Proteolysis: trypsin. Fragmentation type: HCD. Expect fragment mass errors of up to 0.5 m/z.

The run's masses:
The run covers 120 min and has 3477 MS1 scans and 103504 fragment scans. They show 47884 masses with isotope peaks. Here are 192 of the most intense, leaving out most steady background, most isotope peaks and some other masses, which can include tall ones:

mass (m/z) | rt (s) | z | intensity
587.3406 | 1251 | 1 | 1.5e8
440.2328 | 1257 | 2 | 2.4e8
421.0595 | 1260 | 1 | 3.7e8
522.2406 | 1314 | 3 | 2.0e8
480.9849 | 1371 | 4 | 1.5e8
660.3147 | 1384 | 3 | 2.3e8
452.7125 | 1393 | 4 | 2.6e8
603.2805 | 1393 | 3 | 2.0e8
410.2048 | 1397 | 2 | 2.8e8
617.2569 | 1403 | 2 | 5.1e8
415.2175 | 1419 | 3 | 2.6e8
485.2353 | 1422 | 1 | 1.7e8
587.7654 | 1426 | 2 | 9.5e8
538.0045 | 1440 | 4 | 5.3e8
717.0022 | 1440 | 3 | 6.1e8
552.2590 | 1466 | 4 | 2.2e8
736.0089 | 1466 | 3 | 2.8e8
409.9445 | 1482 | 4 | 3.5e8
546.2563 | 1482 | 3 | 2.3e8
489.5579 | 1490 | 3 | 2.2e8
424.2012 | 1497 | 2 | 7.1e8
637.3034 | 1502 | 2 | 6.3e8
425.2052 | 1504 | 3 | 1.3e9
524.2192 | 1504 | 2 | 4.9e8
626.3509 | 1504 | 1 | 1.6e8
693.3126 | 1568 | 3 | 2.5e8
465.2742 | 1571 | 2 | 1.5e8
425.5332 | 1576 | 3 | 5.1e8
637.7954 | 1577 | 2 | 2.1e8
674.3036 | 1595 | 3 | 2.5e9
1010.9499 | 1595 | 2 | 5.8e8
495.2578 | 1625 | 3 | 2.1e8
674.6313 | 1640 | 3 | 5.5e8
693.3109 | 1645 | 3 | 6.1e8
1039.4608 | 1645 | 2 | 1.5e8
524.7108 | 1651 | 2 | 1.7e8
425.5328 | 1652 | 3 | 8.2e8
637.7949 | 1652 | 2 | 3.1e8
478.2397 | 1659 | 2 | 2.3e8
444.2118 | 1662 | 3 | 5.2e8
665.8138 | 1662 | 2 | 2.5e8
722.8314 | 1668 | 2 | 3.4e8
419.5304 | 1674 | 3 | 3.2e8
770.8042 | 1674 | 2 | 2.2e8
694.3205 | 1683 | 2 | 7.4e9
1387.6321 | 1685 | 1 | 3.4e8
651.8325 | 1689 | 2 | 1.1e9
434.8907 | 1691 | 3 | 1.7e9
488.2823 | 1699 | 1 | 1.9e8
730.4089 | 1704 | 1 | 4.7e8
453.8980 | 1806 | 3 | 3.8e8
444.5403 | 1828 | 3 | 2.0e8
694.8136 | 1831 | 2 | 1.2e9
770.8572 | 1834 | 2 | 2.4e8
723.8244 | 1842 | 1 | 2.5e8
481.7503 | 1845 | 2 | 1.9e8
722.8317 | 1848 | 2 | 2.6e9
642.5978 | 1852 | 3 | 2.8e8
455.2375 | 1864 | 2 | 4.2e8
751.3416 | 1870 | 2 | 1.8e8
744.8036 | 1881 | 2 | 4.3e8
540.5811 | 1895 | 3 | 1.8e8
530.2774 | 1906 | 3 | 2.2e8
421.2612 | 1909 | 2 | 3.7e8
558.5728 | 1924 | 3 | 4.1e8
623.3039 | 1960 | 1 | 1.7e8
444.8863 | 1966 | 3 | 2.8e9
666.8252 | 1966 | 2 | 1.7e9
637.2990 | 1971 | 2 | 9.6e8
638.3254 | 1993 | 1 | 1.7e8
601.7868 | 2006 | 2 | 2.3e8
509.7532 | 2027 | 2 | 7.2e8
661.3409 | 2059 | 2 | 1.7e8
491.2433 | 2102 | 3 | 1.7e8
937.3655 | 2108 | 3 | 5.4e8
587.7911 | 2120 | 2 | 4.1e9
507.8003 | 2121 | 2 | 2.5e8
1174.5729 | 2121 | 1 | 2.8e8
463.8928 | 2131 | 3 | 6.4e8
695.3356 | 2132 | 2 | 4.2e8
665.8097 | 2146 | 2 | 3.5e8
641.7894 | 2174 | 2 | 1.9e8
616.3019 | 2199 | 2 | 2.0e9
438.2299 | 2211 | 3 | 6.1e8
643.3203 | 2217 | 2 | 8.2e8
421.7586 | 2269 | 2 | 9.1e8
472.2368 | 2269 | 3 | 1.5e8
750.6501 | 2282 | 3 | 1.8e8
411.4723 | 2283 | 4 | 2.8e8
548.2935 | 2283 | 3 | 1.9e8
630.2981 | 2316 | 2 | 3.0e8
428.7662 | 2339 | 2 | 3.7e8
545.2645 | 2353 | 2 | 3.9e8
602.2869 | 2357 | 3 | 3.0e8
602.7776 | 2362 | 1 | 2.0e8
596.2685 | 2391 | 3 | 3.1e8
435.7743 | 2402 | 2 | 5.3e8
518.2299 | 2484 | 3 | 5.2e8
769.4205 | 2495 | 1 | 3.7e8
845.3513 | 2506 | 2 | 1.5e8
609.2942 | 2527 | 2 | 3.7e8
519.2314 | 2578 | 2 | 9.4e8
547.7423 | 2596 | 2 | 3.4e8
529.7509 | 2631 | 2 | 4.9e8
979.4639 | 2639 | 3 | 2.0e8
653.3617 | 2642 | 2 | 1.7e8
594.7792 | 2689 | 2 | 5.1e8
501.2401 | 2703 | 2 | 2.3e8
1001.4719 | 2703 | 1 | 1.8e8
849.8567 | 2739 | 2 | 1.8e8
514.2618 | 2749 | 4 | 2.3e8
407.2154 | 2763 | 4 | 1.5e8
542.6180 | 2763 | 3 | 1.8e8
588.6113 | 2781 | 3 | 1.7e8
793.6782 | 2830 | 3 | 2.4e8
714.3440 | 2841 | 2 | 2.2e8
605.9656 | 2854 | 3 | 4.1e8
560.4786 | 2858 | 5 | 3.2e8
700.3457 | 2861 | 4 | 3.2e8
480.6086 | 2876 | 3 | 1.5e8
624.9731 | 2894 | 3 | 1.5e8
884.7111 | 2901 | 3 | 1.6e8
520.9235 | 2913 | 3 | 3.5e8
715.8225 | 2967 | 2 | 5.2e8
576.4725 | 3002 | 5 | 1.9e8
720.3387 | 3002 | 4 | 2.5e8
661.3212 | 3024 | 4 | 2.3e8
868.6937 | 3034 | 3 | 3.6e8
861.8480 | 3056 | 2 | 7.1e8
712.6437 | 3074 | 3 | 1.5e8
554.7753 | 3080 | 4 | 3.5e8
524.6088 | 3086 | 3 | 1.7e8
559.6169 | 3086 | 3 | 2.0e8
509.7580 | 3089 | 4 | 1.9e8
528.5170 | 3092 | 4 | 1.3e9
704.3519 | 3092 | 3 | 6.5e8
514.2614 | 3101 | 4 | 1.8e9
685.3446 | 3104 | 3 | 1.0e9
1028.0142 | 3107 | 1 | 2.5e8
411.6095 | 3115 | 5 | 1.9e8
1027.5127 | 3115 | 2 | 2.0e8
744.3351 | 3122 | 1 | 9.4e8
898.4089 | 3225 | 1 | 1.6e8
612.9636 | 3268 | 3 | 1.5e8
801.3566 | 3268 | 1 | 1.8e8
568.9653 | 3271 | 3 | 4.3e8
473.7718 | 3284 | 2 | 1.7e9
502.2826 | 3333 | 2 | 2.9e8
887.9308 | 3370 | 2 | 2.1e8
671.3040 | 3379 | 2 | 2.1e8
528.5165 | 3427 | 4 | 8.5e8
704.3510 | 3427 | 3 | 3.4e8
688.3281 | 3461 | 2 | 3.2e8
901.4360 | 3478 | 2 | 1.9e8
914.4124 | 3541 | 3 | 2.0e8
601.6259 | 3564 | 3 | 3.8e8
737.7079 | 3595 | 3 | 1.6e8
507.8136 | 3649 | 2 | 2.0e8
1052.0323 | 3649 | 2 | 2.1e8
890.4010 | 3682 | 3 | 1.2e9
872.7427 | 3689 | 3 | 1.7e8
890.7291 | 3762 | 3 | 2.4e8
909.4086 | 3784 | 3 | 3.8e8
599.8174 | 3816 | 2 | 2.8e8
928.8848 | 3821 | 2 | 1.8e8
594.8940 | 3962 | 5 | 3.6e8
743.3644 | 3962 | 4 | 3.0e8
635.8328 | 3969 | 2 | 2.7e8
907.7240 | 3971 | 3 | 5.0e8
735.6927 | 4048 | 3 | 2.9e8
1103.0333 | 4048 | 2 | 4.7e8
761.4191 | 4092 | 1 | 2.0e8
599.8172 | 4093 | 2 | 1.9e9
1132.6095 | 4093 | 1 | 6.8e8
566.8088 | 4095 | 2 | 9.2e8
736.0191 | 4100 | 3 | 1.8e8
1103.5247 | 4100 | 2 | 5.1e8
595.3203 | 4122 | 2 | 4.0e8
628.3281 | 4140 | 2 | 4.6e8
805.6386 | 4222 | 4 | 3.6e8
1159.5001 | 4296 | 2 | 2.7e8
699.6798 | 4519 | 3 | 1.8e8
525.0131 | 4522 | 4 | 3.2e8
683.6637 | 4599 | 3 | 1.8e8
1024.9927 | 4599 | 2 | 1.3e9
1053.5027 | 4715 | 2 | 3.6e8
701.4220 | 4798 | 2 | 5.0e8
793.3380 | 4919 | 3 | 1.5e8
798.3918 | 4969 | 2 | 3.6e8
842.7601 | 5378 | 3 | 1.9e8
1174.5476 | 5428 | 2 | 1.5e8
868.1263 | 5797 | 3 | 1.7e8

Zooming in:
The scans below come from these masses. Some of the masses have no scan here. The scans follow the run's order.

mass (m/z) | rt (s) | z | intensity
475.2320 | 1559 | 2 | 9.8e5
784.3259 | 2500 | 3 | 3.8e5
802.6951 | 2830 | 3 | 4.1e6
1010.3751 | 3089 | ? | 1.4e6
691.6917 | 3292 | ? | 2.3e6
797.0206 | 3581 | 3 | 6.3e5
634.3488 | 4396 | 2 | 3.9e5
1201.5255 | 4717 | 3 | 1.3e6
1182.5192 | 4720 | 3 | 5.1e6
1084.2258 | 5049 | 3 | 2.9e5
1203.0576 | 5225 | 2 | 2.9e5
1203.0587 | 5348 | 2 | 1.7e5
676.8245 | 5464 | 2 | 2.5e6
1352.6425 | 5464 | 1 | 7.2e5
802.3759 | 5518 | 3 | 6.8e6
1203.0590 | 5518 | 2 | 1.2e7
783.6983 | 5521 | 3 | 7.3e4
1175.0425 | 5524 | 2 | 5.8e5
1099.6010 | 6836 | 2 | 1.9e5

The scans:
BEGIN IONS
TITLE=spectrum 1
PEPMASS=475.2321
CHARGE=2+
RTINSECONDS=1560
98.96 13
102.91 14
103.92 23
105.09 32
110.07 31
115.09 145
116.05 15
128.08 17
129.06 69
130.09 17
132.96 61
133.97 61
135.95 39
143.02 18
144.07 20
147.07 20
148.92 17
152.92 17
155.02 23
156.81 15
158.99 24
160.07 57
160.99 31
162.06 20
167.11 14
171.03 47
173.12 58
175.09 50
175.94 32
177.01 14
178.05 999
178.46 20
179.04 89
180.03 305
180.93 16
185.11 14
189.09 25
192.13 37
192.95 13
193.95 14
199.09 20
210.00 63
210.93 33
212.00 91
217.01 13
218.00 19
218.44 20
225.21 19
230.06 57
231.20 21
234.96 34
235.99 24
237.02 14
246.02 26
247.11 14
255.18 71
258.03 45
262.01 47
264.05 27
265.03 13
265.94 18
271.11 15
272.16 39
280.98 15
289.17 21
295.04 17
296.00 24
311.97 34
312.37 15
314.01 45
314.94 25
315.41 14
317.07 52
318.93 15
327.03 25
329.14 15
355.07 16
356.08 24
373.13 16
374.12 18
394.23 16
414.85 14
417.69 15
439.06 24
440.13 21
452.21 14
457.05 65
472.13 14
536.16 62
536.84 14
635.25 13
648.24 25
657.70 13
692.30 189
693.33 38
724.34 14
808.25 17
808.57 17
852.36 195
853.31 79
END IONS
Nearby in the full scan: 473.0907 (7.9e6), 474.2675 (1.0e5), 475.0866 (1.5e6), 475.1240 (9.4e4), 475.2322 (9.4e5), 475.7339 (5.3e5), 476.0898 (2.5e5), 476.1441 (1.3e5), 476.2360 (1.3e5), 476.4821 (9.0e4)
Rank 1: PC(cam)GVYTPR [0.90]
Explained peaks:
y1	175.09
y2	272.16
y4	536.16
y6	692.30
y7	852.36
b2	258.03
y2-NH3	255.18
a2	230.06
immonium Y	135.95
y6 13C	693.33
y7 13C	853.31

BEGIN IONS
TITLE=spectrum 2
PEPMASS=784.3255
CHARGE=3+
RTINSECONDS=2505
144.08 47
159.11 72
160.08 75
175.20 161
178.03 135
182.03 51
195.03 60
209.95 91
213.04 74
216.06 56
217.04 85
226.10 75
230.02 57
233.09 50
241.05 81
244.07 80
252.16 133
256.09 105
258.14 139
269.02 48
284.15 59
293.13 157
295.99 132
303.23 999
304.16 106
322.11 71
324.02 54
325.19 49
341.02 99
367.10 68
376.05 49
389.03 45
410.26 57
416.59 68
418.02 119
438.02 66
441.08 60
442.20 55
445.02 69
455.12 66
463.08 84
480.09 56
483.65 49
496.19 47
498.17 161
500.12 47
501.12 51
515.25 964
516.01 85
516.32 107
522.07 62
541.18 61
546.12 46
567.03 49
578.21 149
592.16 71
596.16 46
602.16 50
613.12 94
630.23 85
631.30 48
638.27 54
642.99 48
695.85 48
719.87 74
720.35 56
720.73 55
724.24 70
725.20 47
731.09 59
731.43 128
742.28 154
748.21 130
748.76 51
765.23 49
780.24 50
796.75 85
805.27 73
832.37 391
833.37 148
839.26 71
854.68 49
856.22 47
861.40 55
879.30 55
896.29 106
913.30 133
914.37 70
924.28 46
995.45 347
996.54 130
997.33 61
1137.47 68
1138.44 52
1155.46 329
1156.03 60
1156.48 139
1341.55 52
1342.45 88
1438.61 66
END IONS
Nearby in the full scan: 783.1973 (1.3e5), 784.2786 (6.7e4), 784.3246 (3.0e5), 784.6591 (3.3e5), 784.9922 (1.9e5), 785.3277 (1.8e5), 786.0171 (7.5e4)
Rank 1: (cam)-NPDNDENGPWC(cam)YTTDPDKR [0.45] or NPD(cam)NDENGPWC(cam)YTTDPDKR [0.05] or anything else [0.50]
The doubt is over which residue is modified.
Explained peaks (best match):
y1	175.20
y2	303.23
y3++	209.95
y4	515.25
y4++	258.14
y5	630.23
y6	731.43
y7	832.37
y8	995.45
y9	1155.46
y9++	578.21
y10	1341.55
y11	1438.61
y11++	719.87
y12++	748.21
y13++	805.27
b2	269.02
b4	498.17
b5	613.12
b6	742.28
b7	856.22
b8	913.30
y9-H2O	1137.47
b2-NH3	252.16
b3-NH3	367.10
b5-NH3	596.16
b6-H2O	724.24
b7-NH3	839.26
b8-NH3	896.29
a1	144.08
a2	241.05
immonium W	159.11
y7 13C	833.37
b8 13C	914.37
y8 13C	996.54

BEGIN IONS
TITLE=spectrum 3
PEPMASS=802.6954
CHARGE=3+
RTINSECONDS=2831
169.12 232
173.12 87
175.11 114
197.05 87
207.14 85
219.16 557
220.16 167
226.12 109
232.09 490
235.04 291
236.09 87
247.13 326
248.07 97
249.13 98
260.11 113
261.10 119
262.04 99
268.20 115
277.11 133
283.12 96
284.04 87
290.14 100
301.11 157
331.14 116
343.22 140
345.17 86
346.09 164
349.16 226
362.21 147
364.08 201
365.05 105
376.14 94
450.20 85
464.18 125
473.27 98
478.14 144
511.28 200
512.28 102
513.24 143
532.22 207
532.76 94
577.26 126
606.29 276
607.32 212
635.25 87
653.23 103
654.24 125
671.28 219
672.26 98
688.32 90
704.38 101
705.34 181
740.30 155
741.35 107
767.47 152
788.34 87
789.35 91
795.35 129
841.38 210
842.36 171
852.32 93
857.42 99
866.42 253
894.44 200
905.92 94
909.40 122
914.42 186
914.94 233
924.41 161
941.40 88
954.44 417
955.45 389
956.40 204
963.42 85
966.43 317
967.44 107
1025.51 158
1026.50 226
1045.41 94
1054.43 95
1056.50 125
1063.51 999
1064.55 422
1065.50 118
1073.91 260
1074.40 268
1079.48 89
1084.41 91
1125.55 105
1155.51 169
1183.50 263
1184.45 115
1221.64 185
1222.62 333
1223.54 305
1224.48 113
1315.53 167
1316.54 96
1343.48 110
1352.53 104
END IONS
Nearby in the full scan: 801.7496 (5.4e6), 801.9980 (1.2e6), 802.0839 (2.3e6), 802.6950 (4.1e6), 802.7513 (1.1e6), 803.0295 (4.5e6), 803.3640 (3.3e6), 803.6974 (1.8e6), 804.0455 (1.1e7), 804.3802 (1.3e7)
Rank 1: C(cam)VPRPGGAVC(cam)EC(cam)PGGFQLDSSR [0.99]
Explained peaks:
y1	175.11
y3	349.16
y4	464.18
y5	577.26
y6	705.34
y7	852.32
y8	909.40
y9	966.43
y10	1063.51
y12	1352.53
y19++	1025.51
y20++	1073.91
b2	260.11
b4	513.24
b8	795.35
b9	894.44
b10	1054.43
b11	1183.50
b12	1343.48
y3-H2O	331.14
y6-NH3	688.32
a2	232.09
a9	866.42
a10	1026.50
y9 13C	967.44
y10 13C	1064.55
b11 13C	1184.45

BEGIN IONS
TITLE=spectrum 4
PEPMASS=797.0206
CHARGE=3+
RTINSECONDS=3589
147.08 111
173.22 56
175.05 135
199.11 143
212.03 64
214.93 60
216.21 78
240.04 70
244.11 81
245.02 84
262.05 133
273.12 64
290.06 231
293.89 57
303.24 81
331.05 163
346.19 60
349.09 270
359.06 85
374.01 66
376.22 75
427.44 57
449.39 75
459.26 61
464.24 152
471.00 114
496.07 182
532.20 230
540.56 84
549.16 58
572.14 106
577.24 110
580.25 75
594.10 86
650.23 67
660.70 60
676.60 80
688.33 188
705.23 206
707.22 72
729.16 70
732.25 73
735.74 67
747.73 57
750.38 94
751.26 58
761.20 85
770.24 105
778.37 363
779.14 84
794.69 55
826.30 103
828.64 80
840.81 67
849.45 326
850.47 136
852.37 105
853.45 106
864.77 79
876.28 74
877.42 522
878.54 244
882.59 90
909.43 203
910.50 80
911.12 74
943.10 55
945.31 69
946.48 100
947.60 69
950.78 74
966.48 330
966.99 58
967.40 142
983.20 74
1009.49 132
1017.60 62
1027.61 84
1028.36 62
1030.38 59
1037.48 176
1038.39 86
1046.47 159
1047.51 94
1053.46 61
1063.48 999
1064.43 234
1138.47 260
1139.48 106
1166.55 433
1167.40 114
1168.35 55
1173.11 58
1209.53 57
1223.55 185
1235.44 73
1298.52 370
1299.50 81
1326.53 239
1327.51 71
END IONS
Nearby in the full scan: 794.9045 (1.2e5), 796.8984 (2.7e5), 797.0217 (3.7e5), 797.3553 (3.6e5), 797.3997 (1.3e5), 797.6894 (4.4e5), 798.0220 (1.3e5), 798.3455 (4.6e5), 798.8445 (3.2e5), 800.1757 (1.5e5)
Against scan 3, the neutral mass is about 17.02 Da lighter. Shared peaks include scan 3's y3, y4, y5, y6, y7, y8, y9 and y10. Moved by the same mass: that scan's b8 to 778.37, b9 to 877.42, b10 to 1037.48, b11 to 1166.55, b12 to 1326.53.
Rank 1: C(pyrocam)VPRPGGAVC(cam)EC(cam)PGGFQLDSSR [0.70] or anything else [0.30]
Explained peaks:
y2	262.05
y3	349.09
y4	464.24
y5	577.24
y6	705.23
y7	852.37
y8	909.43
y9	966.48
y10	1063.48
y11	1223.55
b6	650.23
b7	707.22
b8	778.37
b9	877.42
b10	1037.48
b11	1166.55
b12	1326.53
y2-H2O	244.11
y6-NH3	688.33
y10-NH3	1046.47
a8	750.38
a9	849.45
a10	1009.49
y1 or y3++	175.05
b9 13C	878.54
y8 13C	910.50
b10 13C	1038.39
y10-NH3 13C	1047.51
b11 13C	1167.40
b12 13C	1327.51

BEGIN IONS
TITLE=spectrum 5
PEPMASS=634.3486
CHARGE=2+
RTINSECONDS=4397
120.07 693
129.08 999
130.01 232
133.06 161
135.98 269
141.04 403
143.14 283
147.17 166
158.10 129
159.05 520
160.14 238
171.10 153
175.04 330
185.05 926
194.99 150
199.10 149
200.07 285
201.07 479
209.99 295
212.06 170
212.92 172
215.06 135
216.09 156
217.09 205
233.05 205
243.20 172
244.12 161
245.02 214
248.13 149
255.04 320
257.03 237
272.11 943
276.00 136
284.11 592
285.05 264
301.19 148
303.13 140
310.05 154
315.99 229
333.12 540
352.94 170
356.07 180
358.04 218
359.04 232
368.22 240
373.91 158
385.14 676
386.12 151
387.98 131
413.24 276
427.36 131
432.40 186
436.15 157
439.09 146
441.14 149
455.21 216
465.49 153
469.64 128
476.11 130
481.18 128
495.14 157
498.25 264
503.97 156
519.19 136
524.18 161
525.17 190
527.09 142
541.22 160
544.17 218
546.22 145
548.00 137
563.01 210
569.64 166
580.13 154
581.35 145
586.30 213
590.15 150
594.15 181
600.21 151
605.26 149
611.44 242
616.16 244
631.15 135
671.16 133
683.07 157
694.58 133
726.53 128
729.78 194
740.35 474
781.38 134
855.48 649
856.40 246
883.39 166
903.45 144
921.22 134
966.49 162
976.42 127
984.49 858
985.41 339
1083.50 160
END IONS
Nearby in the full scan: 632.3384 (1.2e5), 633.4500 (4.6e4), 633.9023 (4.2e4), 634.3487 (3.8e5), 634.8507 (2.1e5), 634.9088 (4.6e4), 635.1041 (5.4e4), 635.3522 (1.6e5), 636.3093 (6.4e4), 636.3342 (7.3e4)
Rank 1: (ac)-AAVEDELLLPR [0.99]
Explained peaks:
y1	175.04
y2	272.11
y3	385.14
y4	498.25
y5	611.44
y6	740.35
y7	855.48
y8	984.49
y9	1083.50
b2	185.05
b3	284.11
b4	413.24
b8	883.39
y3-NH3	368.22
y8-H2O	966.49
y3 13C	386.12
y7 13C	856.40
y8 13C	985.41

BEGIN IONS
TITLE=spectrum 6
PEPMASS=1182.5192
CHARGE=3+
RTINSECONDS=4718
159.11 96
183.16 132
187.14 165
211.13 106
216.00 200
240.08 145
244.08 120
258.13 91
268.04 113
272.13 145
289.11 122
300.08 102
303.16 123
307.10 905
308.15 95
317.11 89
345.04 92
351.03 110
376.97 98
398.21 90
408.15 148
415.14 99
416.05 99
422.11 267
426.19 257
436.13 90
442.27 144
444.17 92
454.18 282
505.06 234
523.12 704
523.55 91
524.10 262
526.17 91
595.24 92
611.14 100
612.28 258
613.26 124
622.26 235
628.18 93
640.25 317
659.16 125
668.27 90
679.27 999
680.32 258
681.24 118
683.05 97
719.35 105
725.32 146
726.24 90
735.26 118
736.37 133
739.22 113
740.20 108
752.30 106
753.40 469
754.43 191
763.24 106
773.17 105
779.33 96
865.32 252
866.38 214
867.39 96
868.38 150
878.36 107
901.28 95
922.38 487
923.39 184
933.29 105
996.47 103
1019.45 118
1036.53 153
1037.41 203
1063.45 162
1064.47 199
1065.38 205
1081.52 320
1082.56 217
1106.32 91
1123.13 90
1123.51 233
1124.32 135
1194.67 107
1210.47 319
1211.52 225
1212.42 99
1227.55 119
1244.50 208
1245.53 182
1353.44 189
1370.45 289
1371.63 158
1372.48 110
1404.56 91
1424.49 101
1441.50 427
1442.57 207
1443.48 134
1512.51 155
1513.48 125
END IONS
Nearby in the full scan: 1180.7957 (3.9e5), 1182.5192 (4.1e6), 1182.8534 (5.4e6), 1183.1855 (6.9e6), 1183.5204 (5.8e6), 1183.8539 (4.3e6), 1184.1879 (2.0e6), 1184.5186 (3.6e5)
Rank 1: GEGPIWLDNVYC(cam)TGGEATLAAC(cam)SSNGWGVTDC(cam)K [0.99]
Explained peaks:
y2	307.10
y3	422.11
y4	523.12
y5	622.26
y6	679.27
y7	865.32
y8	922.38
y9	1036.53
y10	1123.51
y11	1210.47
y12	1370.45
y13	1441.50
y14	1512.51
b3	244.08
b5	454.18
b6	640.25
b7	753.40
b8	868.38
b10	1081.52
b11	1244.50
b12	1404.56
y2-H2O	289.11
y12-NH3	1353.44
y13-NH3	1424.49
b5-H2O	436.13
b10-H2O	1063.45
b10-NH3	1064.47
b11-NH3	1227.55
a5	426.19
a6	612.28
a7	725.32
y6 13C	680.32
b7 13C	754.43
y8 13C	923.39
b10 13C	1082.56
y10 13C	1124.32
y11 13C	1211.52
b11 13C	1245.53
y12 13C	1371.63
y13 13C	1442.57
y14 13C	1513.48

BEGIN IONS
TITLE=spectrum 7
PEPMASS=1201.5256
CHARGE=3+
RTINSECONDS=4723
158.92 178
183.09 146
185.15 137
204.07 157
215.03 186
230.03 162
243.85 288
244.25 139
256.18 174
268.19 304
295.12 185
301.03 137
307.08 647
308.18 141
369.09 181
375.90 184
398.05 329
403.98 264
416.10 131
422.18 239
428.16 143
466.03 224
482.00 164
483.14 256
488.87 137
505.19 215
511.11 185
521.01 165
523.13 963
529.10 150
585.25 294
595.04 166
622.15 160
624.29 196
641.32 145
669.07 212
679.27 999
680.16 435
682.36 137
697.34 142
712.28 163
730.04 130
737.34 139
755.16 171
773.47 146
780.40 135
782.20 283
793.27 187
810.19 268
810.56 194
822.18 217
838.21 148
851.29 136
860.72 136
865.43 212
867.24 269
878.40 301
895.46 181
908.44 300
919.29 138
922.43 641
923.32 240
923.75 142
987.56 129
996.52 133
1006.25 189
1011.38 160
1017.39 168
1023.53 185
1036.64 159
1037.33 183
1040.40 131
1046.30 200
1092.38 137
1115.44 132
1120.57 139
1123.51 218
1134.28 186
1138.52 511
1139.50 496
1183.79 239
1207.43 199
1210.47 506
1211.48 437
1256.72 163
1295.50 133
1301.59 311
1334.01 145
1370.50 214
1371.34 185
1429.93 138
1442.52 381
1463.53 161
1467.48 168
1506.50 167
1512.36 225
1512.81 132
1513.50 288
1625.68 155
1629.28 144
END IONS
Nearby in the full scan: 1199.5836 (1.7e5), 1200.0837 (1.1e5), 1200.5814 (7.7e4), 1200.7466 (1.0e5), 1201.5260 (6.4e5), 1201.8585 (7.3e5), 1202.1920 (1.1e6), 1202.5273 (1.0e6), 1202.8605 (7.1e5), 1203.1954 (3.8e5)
Compared with scan 6, this peptide measures about 57.02 Da heavier. Shared peaks include that scan's y4, y5, y6, y7, y8, y10, y11 and y12. Moved by the same mass: that scan's b3 to 301.03, b5 to 511.11, b6 to 697.34, b10 to 1138.52, b11 to 1301.59.
Rank 1: (cam)-GEGPIWLDNVYC(cam)TGGEATLAAC(cam)SSNGWGVTDC(cam)K [0.65] or GE(cam)GPIWLDNVYC(cam)TGGEATLAAC(cam)SSNGWGVTDC(cam)K [0.10] or anything else [0.25]
The doubt is over which residue is modified.
Explained peaks (best match):
y2	307.08
y3	422.18
y4	523.13
y5	622.15
y6	679.27
y7	865.43
y8	922.43
y10	1123.51
y11	1210.47
y12	1370.50
y15	1625.68
b3	301.03
b4	398.05
b5	511.11
b6	697.34
b10	1138.52
b11	1301.59
y4-H2O	505.19
immonium W	158.92
y6 13C	680.16
y8 13C	923.32
y11 13C	1211.48
y12 13C	1371.34

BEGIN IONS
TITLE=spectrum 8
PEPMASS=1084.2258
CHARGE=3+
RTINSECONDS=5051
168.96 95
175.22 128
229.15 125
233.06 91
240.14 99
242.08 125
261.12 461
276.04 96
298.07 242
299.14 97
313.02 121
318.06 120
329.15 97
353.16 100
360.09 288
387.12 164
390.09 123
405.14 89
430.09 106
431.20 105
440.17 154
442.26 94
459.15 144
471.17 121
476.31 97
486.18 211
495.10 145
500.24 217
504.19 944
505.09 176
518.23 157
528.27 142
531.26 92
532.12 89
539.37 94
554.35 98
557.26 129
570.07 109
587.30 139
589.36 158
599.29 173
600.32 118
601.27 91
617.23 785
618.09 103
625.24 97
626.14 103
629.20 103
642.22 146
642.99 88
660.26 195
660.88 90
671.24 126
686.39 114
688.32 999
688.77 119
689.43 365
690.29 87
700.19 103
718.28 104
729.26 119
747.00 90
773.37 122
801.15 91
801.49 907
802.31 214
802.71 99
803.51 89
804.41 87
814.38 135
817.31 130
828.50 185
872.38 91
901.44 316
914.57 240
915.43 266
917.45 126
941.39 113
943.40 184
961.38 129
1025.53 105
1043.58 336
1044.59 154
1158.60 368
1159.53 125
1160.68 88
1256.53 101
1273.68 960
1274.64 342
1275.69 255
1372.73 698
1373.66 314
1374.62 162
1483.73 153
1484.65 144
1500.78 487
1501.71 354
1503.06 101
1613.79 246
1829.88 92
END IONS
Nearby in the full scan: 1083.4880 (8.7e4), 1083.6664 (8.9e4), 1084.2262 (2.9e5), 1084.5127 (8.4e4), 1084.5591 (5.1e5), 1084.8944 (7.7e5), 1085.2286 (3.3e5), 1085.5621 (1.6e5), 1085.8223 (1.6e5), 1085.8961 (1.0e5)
Rank 1: IFVASIEAGSPAEFSQLQVDDEIIAINNTR selected as M+3 [0.98]
Explained peaks:
y1	175.22
y2	276.04
y3	390.09
y4	504.19
y5	617.23
y6	688.32
y7	801.49
y8	914.57
y9	1043.58
y10	1158.60
y11	1273.68
y12	1372.73
y13	1500.78
y14	1613.79
y16++	915.43
b2	261.12
b3	360.09
b5	518.23
y5-H2O	599.29
y9-H2O	1025.53
y13-NH3	1483.73
b5-H2O	500.24
a2	233.06
y4 13C	505.09
y5 13C	618.09
y7 13C	802.31
y9 13C	1044.59
y10 13C	1159.53
y11 13C	1274.64
y12 13C	1373.66
y13-NH3 13C	1484.65
y13 13C	1501.71

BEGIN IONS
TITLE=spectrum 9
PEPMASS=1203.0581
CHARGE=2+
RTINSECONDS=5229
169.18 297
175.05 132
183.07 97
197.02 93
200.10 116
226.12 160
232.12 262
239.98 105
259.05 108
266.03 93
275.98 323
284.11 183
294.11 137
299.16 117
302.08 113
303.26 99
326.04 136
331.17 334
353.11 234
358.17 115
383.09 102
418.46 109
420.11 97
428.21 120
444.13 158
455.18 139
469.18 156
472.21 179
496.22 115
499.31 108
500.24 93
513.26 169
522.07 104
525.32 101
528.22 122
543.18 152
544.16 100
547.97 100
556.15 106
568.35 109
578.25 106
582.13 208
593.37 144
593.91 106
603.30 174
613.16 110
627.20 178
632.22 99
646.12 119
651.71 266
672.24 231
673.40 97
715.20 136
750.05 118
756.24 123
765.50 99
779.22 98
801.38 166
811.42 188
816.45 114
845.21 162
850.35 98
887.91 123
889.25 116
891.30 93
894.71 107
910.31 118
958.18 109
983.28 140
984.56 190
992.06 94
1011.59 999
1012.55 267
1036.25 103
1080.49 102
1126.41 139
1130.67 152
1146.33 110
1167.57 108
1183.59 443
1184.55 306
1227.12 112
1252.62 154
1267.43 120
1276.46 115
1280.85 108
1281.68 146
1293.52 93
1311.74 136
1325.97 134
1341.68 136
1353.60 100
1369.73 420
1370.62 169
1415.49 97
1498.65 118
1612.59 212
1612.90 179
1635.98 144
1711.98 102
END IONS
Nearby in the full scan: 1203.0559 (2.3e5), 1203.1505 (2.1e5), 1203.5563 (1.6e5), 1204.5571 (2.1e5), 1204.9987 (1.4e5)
Rank 1: DC(cam)PVSSFNEWD(cam)PLEEVIVGR [0.75] or anything else [0.25]
Explained peaks:
y1	175.05
y2	232.12
y3	331.17
y5	543.18
y6	672.24
y7	801.38
y9	1011.59
y10	1183.59
y11	1369.73
y12	1498.65
y12++	750.05
y13	1612.90
b2	275.98
b4	472.21
b6	646.12
b9	1036.25
y5-H2O	525.32
b8-H2O	889.25
a4 or y4	444.13
y6 13C	673.40
y9 13C	1012.55
y10 13C	1184.55
y11 13C	1370.62

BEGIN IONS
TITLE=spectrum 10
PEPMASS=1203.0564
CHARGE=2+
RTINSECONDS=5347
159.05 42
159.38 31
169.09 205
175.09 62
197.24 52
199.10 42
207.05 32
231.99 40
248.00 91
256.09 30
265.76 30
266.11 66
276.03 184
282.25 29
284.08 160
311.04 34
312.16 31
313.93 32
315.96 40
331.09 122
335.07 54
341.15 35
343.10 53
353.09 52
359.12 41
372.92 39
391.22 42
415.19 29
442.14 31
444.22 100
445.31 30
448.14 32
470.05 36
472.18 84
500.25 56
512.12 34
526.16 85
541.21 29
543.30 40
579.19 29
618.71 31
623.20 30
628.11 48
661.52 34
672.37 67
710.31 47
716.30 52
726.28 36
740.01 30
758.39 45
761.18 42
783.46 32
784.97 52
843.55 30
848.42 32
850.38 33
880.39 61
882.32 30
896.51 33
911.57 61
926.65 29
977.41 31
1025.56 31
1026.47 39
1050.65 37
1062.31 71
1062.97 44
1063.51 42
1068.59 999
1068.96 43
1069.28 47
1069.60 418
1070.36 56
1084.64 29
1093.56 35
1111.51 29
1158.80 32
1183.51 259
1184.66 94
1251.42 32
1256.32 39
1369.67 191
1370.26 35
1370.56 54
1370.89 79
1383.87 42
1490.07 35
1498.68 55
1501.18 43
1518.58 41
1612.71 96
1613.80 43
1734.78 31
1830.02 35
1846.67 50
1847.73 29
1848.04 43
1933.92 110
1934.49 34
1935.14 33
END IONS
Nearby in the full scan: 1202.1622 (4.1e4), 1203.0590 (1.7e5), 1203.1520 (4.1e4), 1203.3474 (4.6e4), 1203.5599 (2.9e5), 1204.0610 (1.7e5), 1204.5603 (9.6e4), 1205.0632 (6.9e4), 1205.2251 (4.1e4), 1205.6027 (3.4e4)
Rank 1: DC(cam)PVSSFNEWDPLE(cam)EVIVGR [0.60] or anything else [0.40]
Explained peaks:
y1	175.09
y2	231.99
y3	331.09
y4	444.22
y5	543.30
y6	672.37
y9	1068.59
y10	1183.51
y11	1369.67
y12	1498.68
y13	1612.71
y14++	880.39
y16	1933.92
b2	276.03
b4	472.18
y9-H2O	1050.65
b5-H2O	541.21
b6-H2O	628.11
a2	248.00
immonium W	159.05
y4 13C	445.31
y10 13C	1184.66
y13 13C	1613.80

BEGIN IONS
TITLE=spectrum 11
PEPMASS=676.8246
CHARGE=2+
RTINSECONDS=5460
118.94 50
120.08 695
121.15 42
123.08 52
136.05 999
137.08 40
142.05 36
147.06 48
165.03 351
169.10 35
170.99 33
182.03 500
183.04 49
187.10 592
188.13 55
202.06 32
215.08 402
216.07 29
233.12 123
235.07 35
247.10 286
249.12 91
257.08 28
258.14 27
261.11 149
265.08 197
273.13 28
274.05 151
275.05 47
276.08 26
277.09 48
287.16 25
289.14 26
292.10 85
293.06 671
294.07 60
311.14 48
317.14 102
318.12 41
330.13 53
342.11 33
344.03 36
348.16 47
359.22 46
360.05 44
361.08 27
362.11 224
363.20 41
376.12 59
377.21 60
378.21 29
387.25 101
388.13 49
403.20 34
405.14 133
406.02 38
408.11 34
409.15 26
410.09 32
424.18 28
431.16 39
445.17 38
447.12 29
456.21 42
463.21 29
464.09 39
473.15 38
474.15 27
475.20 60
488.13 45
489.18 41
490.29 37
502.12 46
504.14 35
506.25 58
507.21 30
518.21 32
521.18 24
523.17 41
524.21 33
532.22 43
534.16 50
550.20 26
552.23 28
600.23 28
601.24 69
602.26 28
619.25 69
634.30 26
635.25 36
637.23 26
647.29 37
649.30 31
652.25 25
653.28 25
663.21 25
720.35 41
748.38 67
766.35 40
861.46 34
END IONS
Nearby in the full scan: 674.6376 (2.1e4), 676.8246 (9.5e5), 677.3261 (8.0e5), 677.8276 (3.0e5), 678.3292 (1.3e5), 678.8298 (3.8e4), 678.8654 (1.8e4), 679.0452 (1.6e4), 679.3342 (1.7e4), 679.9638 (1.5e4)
Rank 1: DVFLGSFLYEY [0.99]
Explained peaks:
y1	182.03
y2	311.14
y3	474.15
b2	215.08
b3	362.11
b4	475.20
b5	532.22
b6	619.25
b7	766.35
y1-NH3	165.03
y2-H2O	293.06
b6-H2O	601.24
b7-H2O	748.38
a2	187.10
immonium F	120.08
immonium Y	136.05
b3 13C	363.20
b6-H2O 13C	602.26

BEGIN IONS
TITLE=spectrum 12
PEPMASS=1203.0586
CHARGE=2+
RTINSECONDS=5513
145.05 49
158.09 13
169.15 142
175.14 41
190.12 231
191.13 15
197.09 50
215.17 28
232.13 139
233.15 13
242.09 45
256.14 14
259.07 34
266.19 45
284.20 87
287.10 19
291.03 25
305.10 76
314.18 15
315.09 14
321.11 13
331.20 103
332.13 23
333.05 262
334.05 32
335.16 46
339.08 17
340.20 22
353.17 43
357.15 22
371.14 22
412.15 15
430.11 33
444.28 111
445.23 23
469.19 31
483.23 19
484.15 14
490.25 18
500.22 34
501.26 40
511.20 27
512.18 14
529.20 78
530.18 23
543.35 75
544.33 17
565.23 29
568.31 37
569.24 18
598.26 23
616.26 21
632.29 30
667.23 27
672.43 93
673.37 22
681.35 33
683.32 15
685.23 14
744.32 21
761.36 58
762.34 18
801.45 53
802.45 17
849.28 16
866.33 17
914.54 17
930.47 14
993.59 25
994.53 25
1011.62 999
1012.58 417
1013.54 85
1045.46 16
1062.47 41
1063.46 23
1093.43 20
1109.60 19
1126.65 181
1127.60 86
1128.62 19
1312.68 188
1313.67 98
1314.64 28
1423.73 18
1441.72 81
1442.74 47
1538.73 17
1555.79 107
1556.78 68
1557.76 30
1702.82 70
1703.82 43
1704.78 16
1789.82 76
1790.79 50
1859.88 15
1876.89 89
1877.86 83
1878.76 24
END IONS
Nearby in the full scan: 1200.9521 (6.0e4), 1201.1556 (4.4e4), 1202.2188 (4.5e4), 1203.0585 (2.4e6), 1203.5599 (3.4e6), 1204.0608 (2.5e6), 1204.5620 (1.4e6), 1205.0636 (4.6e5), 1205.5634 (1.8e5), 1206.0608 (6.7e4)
Rank 1: (cam)-DC(cam)PVSSFNEWDPLEEVIVGR [0.70] or D(cam)C(cam)PVSSFNEWDPLEEVIVGR [0.20]
The doubt is over which residue is modified.
Explained peaks (best match):
y1	175.14
y2	232.13
y3	331.20
y4	444.28
y5	543.35
y6	672.43
y7	801.45
y8	914.54
y9	1011.62
y10	1126.65
y11	1312.68
y12	1441.72
y13	1555.79
y14	1702.82
y15	1789.82
y16	1876.89
b2	333.05
b3	430.11
b4	529.20
b5	616.26
b9	1093.43
y2-NH3	215.17
y9-H2O	993.59
y12-H2O	1423.73
b3-H2O	412.15
b4-H2O	511.20
b5-H2O	598.26
b6-H2O	685.23
a1	145.05
a2	305.10
a4	501.26
y4 13C	445.23
b4 13C	530.18
y5 13C	544.33
y6 13C	673.37
y7 13C	802.45
y9 13C	1012.58
y10 13C	1127.60
y11 13C	1313.67
y12 13C	1442.74
y13 13C	1556.78
y14 13C	1703.82
y15 13C	1790.79
y16 13C	1877.86

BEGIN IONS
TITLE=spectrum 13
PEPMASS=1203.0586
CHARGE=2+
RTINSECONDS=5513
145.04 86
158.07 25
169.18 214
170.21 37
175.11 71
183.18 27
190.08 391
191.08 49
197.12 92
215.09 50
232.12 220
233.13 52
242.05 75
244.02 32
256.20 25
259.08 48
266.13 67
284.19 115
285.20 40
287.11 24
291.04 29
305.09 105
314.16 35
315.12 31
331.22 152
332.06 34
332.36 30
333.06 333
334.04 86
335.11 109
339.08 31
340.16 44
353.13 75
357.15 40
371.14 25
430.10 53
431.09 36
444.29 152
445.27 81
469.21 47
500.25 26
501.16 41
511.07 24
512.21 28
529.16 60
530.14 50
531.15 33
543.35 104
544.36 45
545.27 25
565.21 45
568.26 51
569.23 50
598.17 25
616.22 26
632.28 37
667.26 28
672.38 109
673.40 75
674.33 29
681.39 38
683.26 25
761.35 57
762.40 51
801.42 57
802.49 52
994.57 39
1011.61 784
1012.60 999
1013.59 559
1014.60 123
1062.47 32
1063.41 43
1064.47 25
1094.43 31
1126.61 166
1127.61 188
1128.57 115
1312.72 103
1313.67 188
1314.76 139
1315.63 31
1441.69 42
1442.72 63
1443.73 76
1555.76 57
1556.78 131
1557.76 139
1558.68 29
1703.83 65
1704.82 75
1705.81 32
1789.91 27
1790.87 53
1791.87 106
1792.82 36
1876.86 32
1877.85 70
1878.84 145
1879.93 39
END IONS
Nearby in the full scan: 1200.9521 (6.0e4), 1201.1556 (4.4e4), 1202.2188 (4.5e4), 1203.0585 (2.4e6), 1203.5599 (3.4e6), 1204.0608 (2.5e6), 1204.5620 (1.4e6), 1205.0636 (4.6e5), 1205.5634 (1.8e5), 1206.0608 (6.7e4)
Rank 1: (cam)-DC(cam)PVSSFNEWDPLEEVIVGR [0.70] or D(cam)C(cam)PVSSFNEWDPLEEVIVGR [0.20]
The doubt is over which residue is modified.
Explained peaks (best match):
y1	175.11
y2	232.12
y3	331.22
y4	444.29
y5	543.35
y6	672.38
y7	801.42
y9	1011.61
y10	1126.61
y11	1312.72
y12	1441.69
y13	1555.76
y15	1789.91
y16	1876.86
b2	333.06
b3	430.10
b4	529.16
b5	616.22
y1-NH3	158.07
y2-NH3	215.09
y3-NH3	314.16
y9-NH3	994.57
b4-NH3	512.21
b5-H2O	598.17
a1	145.04
a2	305.09
a4	501.16
y5 13C	544.36

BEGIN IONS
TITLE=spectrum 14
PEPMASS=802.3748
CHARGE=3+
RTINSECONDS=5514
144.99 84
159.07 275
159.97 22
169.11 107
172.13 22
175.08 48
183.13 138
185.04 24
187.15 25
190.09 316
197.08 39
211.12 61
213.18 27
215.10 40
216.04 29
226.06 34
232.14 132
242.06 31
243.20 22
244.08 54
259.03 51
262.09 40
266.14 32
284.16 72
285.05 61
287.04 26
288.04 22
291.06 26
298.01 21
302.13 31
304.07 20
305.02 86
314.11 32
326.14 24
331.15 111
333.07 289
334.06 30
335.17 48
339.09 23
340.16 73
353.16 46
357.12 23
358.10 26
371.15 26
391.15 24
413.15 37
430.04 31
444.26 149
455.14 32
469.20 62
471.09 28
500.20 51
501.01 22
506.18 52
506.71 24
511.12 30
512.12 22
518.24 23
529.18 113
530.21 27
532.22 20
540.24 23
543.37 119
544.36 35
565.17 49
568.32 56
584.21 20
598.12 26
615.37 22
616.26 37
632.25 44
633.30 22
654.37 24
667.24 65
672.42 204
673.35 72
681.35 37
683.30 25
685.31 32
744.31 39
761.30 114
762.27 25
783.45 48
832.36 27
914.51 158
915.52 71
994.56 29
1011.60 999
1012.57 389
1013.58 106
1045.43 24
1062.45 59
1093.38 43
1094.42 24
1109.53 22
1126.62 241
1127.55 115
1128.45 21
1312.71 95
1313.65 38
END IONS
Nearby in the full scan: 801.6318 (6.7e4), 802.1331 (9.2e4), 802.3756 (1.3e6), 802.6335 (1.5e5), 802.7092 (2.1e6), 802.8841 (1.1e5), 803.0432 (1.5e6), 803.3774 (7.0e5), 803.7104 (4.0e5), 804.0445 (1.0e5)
Rank 1: (cam)-DC(cam)PVSSFNEWDPLEEVIVGR [0.80] or D(cam)C(cam)PVSSFNEWDPLEEVIVGR [0.10]
The doubt is over which residue is modified.
Explained peaks (best match):
y1	175.08
y2	232.14
y3	331.15
y4	444.26
y5	543.37
y6	672.42
y8	914.51
y9	1011.60
y10	1126.62
y11	1312.71
b2	333.07
b3	430.04
b4	529.18
b5	616.26
b9	1093.38
y2-NH3	215.10
y6-H2O	654.37
y7-H2O	783.45
y9-NH3	994.56
b6-H2O	685.31
b7-H2O	832.36
a1	144.99
a2	305.02
immonium W	159.07
b4 13C	530.21
y5 13C	544.36
y6 13C	673.35
y8 13C	915.52
y9 13C	1012.57
b9 13C	1094.42
y10 13C	1127.55
y11 13C	1313.65

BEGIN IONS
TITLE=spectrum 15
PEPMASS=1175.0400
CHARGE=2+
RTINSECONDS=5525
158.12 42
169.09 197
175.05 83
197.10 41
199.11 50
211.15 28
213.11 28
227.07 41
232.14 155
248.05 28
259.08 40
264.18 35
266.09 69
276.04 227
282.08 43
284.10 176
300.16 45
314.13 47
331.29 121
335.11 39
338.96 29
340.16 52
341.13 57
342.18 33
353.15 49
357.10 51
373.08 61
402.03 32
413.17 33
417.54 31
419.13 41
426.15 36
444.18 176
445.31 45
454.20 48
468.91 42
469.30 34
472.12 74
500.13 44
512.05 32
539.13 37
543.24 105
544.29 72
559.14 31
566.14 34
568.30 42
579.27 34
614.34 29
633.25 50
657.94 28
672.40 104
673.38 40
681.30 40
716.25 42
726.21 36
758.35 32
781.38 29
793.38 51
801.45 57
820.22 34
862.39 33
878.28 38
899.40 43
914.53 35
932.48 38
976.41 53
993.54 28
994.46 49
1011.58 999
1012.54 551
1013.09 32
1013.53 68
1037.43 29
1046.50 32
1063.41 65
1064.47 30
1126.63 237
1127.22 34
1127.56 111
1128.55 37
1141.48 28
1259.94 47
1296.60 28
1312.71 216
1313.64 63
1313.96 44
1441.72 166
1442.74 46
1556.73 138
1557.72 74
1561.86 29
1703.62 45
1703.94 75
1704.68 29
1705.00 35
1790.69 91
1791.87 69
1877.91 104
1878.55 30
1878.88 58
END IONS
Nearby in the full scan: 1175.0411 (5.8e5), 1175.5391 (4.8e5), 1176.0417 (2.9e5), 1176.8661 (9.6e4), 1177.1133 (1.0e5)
Rank 1: DC(cam)PVSSFN(deam)EWDPLEEVIVGR [0.95]
Explained peaks:
y1	175.05
y2	232.14
y3	331.29
y5	543.24
y6	672.40
y7	801.45
y8	914.53
y9	1011.58
y10	1126.63
y11	1312.71
y12	1441.72
y13	1556.73
y14	1703.94
y15	1790.69
y16	1877.91
b2	276.04
b3	373.08
b4	472.12
b5	559.14
b7	793.38
b9	1037.43
y1-NH3	158.12
y3-NH3	314.13
y9-H2O	993.54
y9-NH3	994.46
b4-H2O	454.20
a2	248.05
a4 or y4	444.18
y6 13C	673.38
y9 13C	1012.54
y11 13C	1313.64
y12 13C	1442.74
y13 13C	1557.72
y15 13C	1791.87

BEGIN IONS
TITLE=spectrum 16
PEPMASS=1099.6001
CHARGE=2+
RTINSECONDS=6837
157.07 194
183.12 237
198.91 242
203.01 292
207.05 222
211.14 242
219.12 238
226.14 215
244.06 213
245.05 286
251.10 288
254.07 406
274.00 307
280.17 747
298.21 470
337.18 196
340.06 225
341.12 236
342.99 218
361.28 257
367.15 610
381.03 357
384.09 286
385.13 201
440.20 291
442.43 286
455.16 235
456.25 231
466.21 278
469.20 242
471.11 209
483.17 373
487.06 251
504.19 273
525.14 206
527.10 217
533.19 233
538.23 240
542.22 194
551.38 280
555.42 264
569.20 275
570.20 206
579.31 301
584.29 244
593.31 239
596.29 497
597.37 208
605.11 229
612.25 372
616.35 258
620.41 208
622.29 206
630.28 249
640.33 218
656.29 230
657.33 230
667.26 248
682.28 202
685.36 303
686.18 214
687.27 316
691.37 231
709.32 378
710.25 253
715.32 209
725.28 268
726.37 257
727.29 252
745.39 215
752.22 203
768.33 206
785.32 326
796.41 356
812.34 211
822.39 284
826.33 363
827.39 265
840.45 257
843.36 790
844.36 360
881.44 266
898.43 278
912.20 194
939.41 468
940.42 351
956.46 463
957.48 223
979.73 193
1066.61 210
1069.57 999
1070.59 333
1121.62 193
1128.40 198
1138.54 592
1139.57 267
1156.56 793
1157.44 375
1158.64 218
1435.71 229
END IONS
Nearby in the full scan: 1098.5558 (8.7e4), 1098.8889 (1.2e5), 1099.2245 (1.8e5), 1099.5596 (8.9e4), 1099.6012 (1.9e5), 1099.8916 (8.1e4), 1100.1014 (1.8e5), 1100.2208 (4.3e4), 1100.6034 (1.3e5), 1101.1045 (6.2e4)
Rank 1: SGESPTANVLLSPLSVATALSAL [0.90]
Explained peaks:
y2	203.01
y8	745.39
b3	274.00
b7	630.28
b9	843.36
b10	956.46
b11	1069.57
b12	1156.56
b5-H2O	440.20
b7-H2O	612.25
b9-NH3	826.33
b10-NH3	939.41
b12-H2O	1138.54
b15-H2O	1435.71
b9 13C	844.36
b10-NH3 13C	940.42
b10 13C	957.48
b11 13C	1070.59
b12 13C	1157.44

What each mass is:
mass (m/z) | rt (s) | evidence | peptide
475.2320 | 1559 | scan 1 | PC(cam)GVYTPR
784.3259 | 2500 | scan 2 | (cam)-NPDNDENGPWC(cam)YTTDPDKR (only a guess)
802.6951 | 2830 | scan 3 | C(cam)VPRPGGAVC(cam)EC(cam)PGGFQLDSSR
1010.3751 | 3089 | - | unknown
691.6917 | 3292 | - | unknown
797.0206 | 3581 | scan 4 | C(pyrocam)VPRPGGAVC(cam)EC(cam)PGGFQLDSSR (uncertain)
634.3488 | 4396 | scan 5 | (ac)-AAVEDELLLPR
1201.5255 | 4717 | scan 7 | (cam)-GEGPIWLDNVYC(cam)TGGEATLAAC(cam)SSNGWGVTDC(cam)K (uncertain)
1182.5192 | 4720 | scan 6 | GEGPIWLDNVYC(cam)TGGEATLAAC(cam)SSNGWGVTDC(cam)K
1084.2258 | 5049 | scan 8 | IFVASIEAGSPAEFSQLQVDDEIIAINNTR selected as M+3
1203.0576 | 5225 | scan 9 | DC(cam)PVSSFNEWD(cam)PLEEVIVGR (uncertain)
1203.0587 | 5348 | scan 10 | DC(cam)PVSSFNEWDPLE(cam)EVIVGR (uncertain)
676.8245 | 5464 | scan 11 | DVFLGSFLYEY
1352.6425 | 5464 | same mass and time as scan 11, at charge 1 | DVFLGSFLYEY
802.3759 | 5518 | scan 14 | (cam)-DC(cam)PVSSFNEWDPLEEVIVGR (site uncertain)
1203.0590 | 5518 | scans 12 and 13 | (cam)-DC(cam)PVSSFNEWDPLEEVIVGR (site uncertain)
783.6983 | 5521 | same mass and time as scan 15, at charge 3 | DC(cam)PVSSFN(deam)EWDPLEEVIVGR
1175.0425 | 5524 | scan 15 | DC(cam)PVSSFN(deam)EWDPLEEVIVGR
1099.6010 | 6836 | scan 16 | SGESPTANVLLSPLSVATALSAL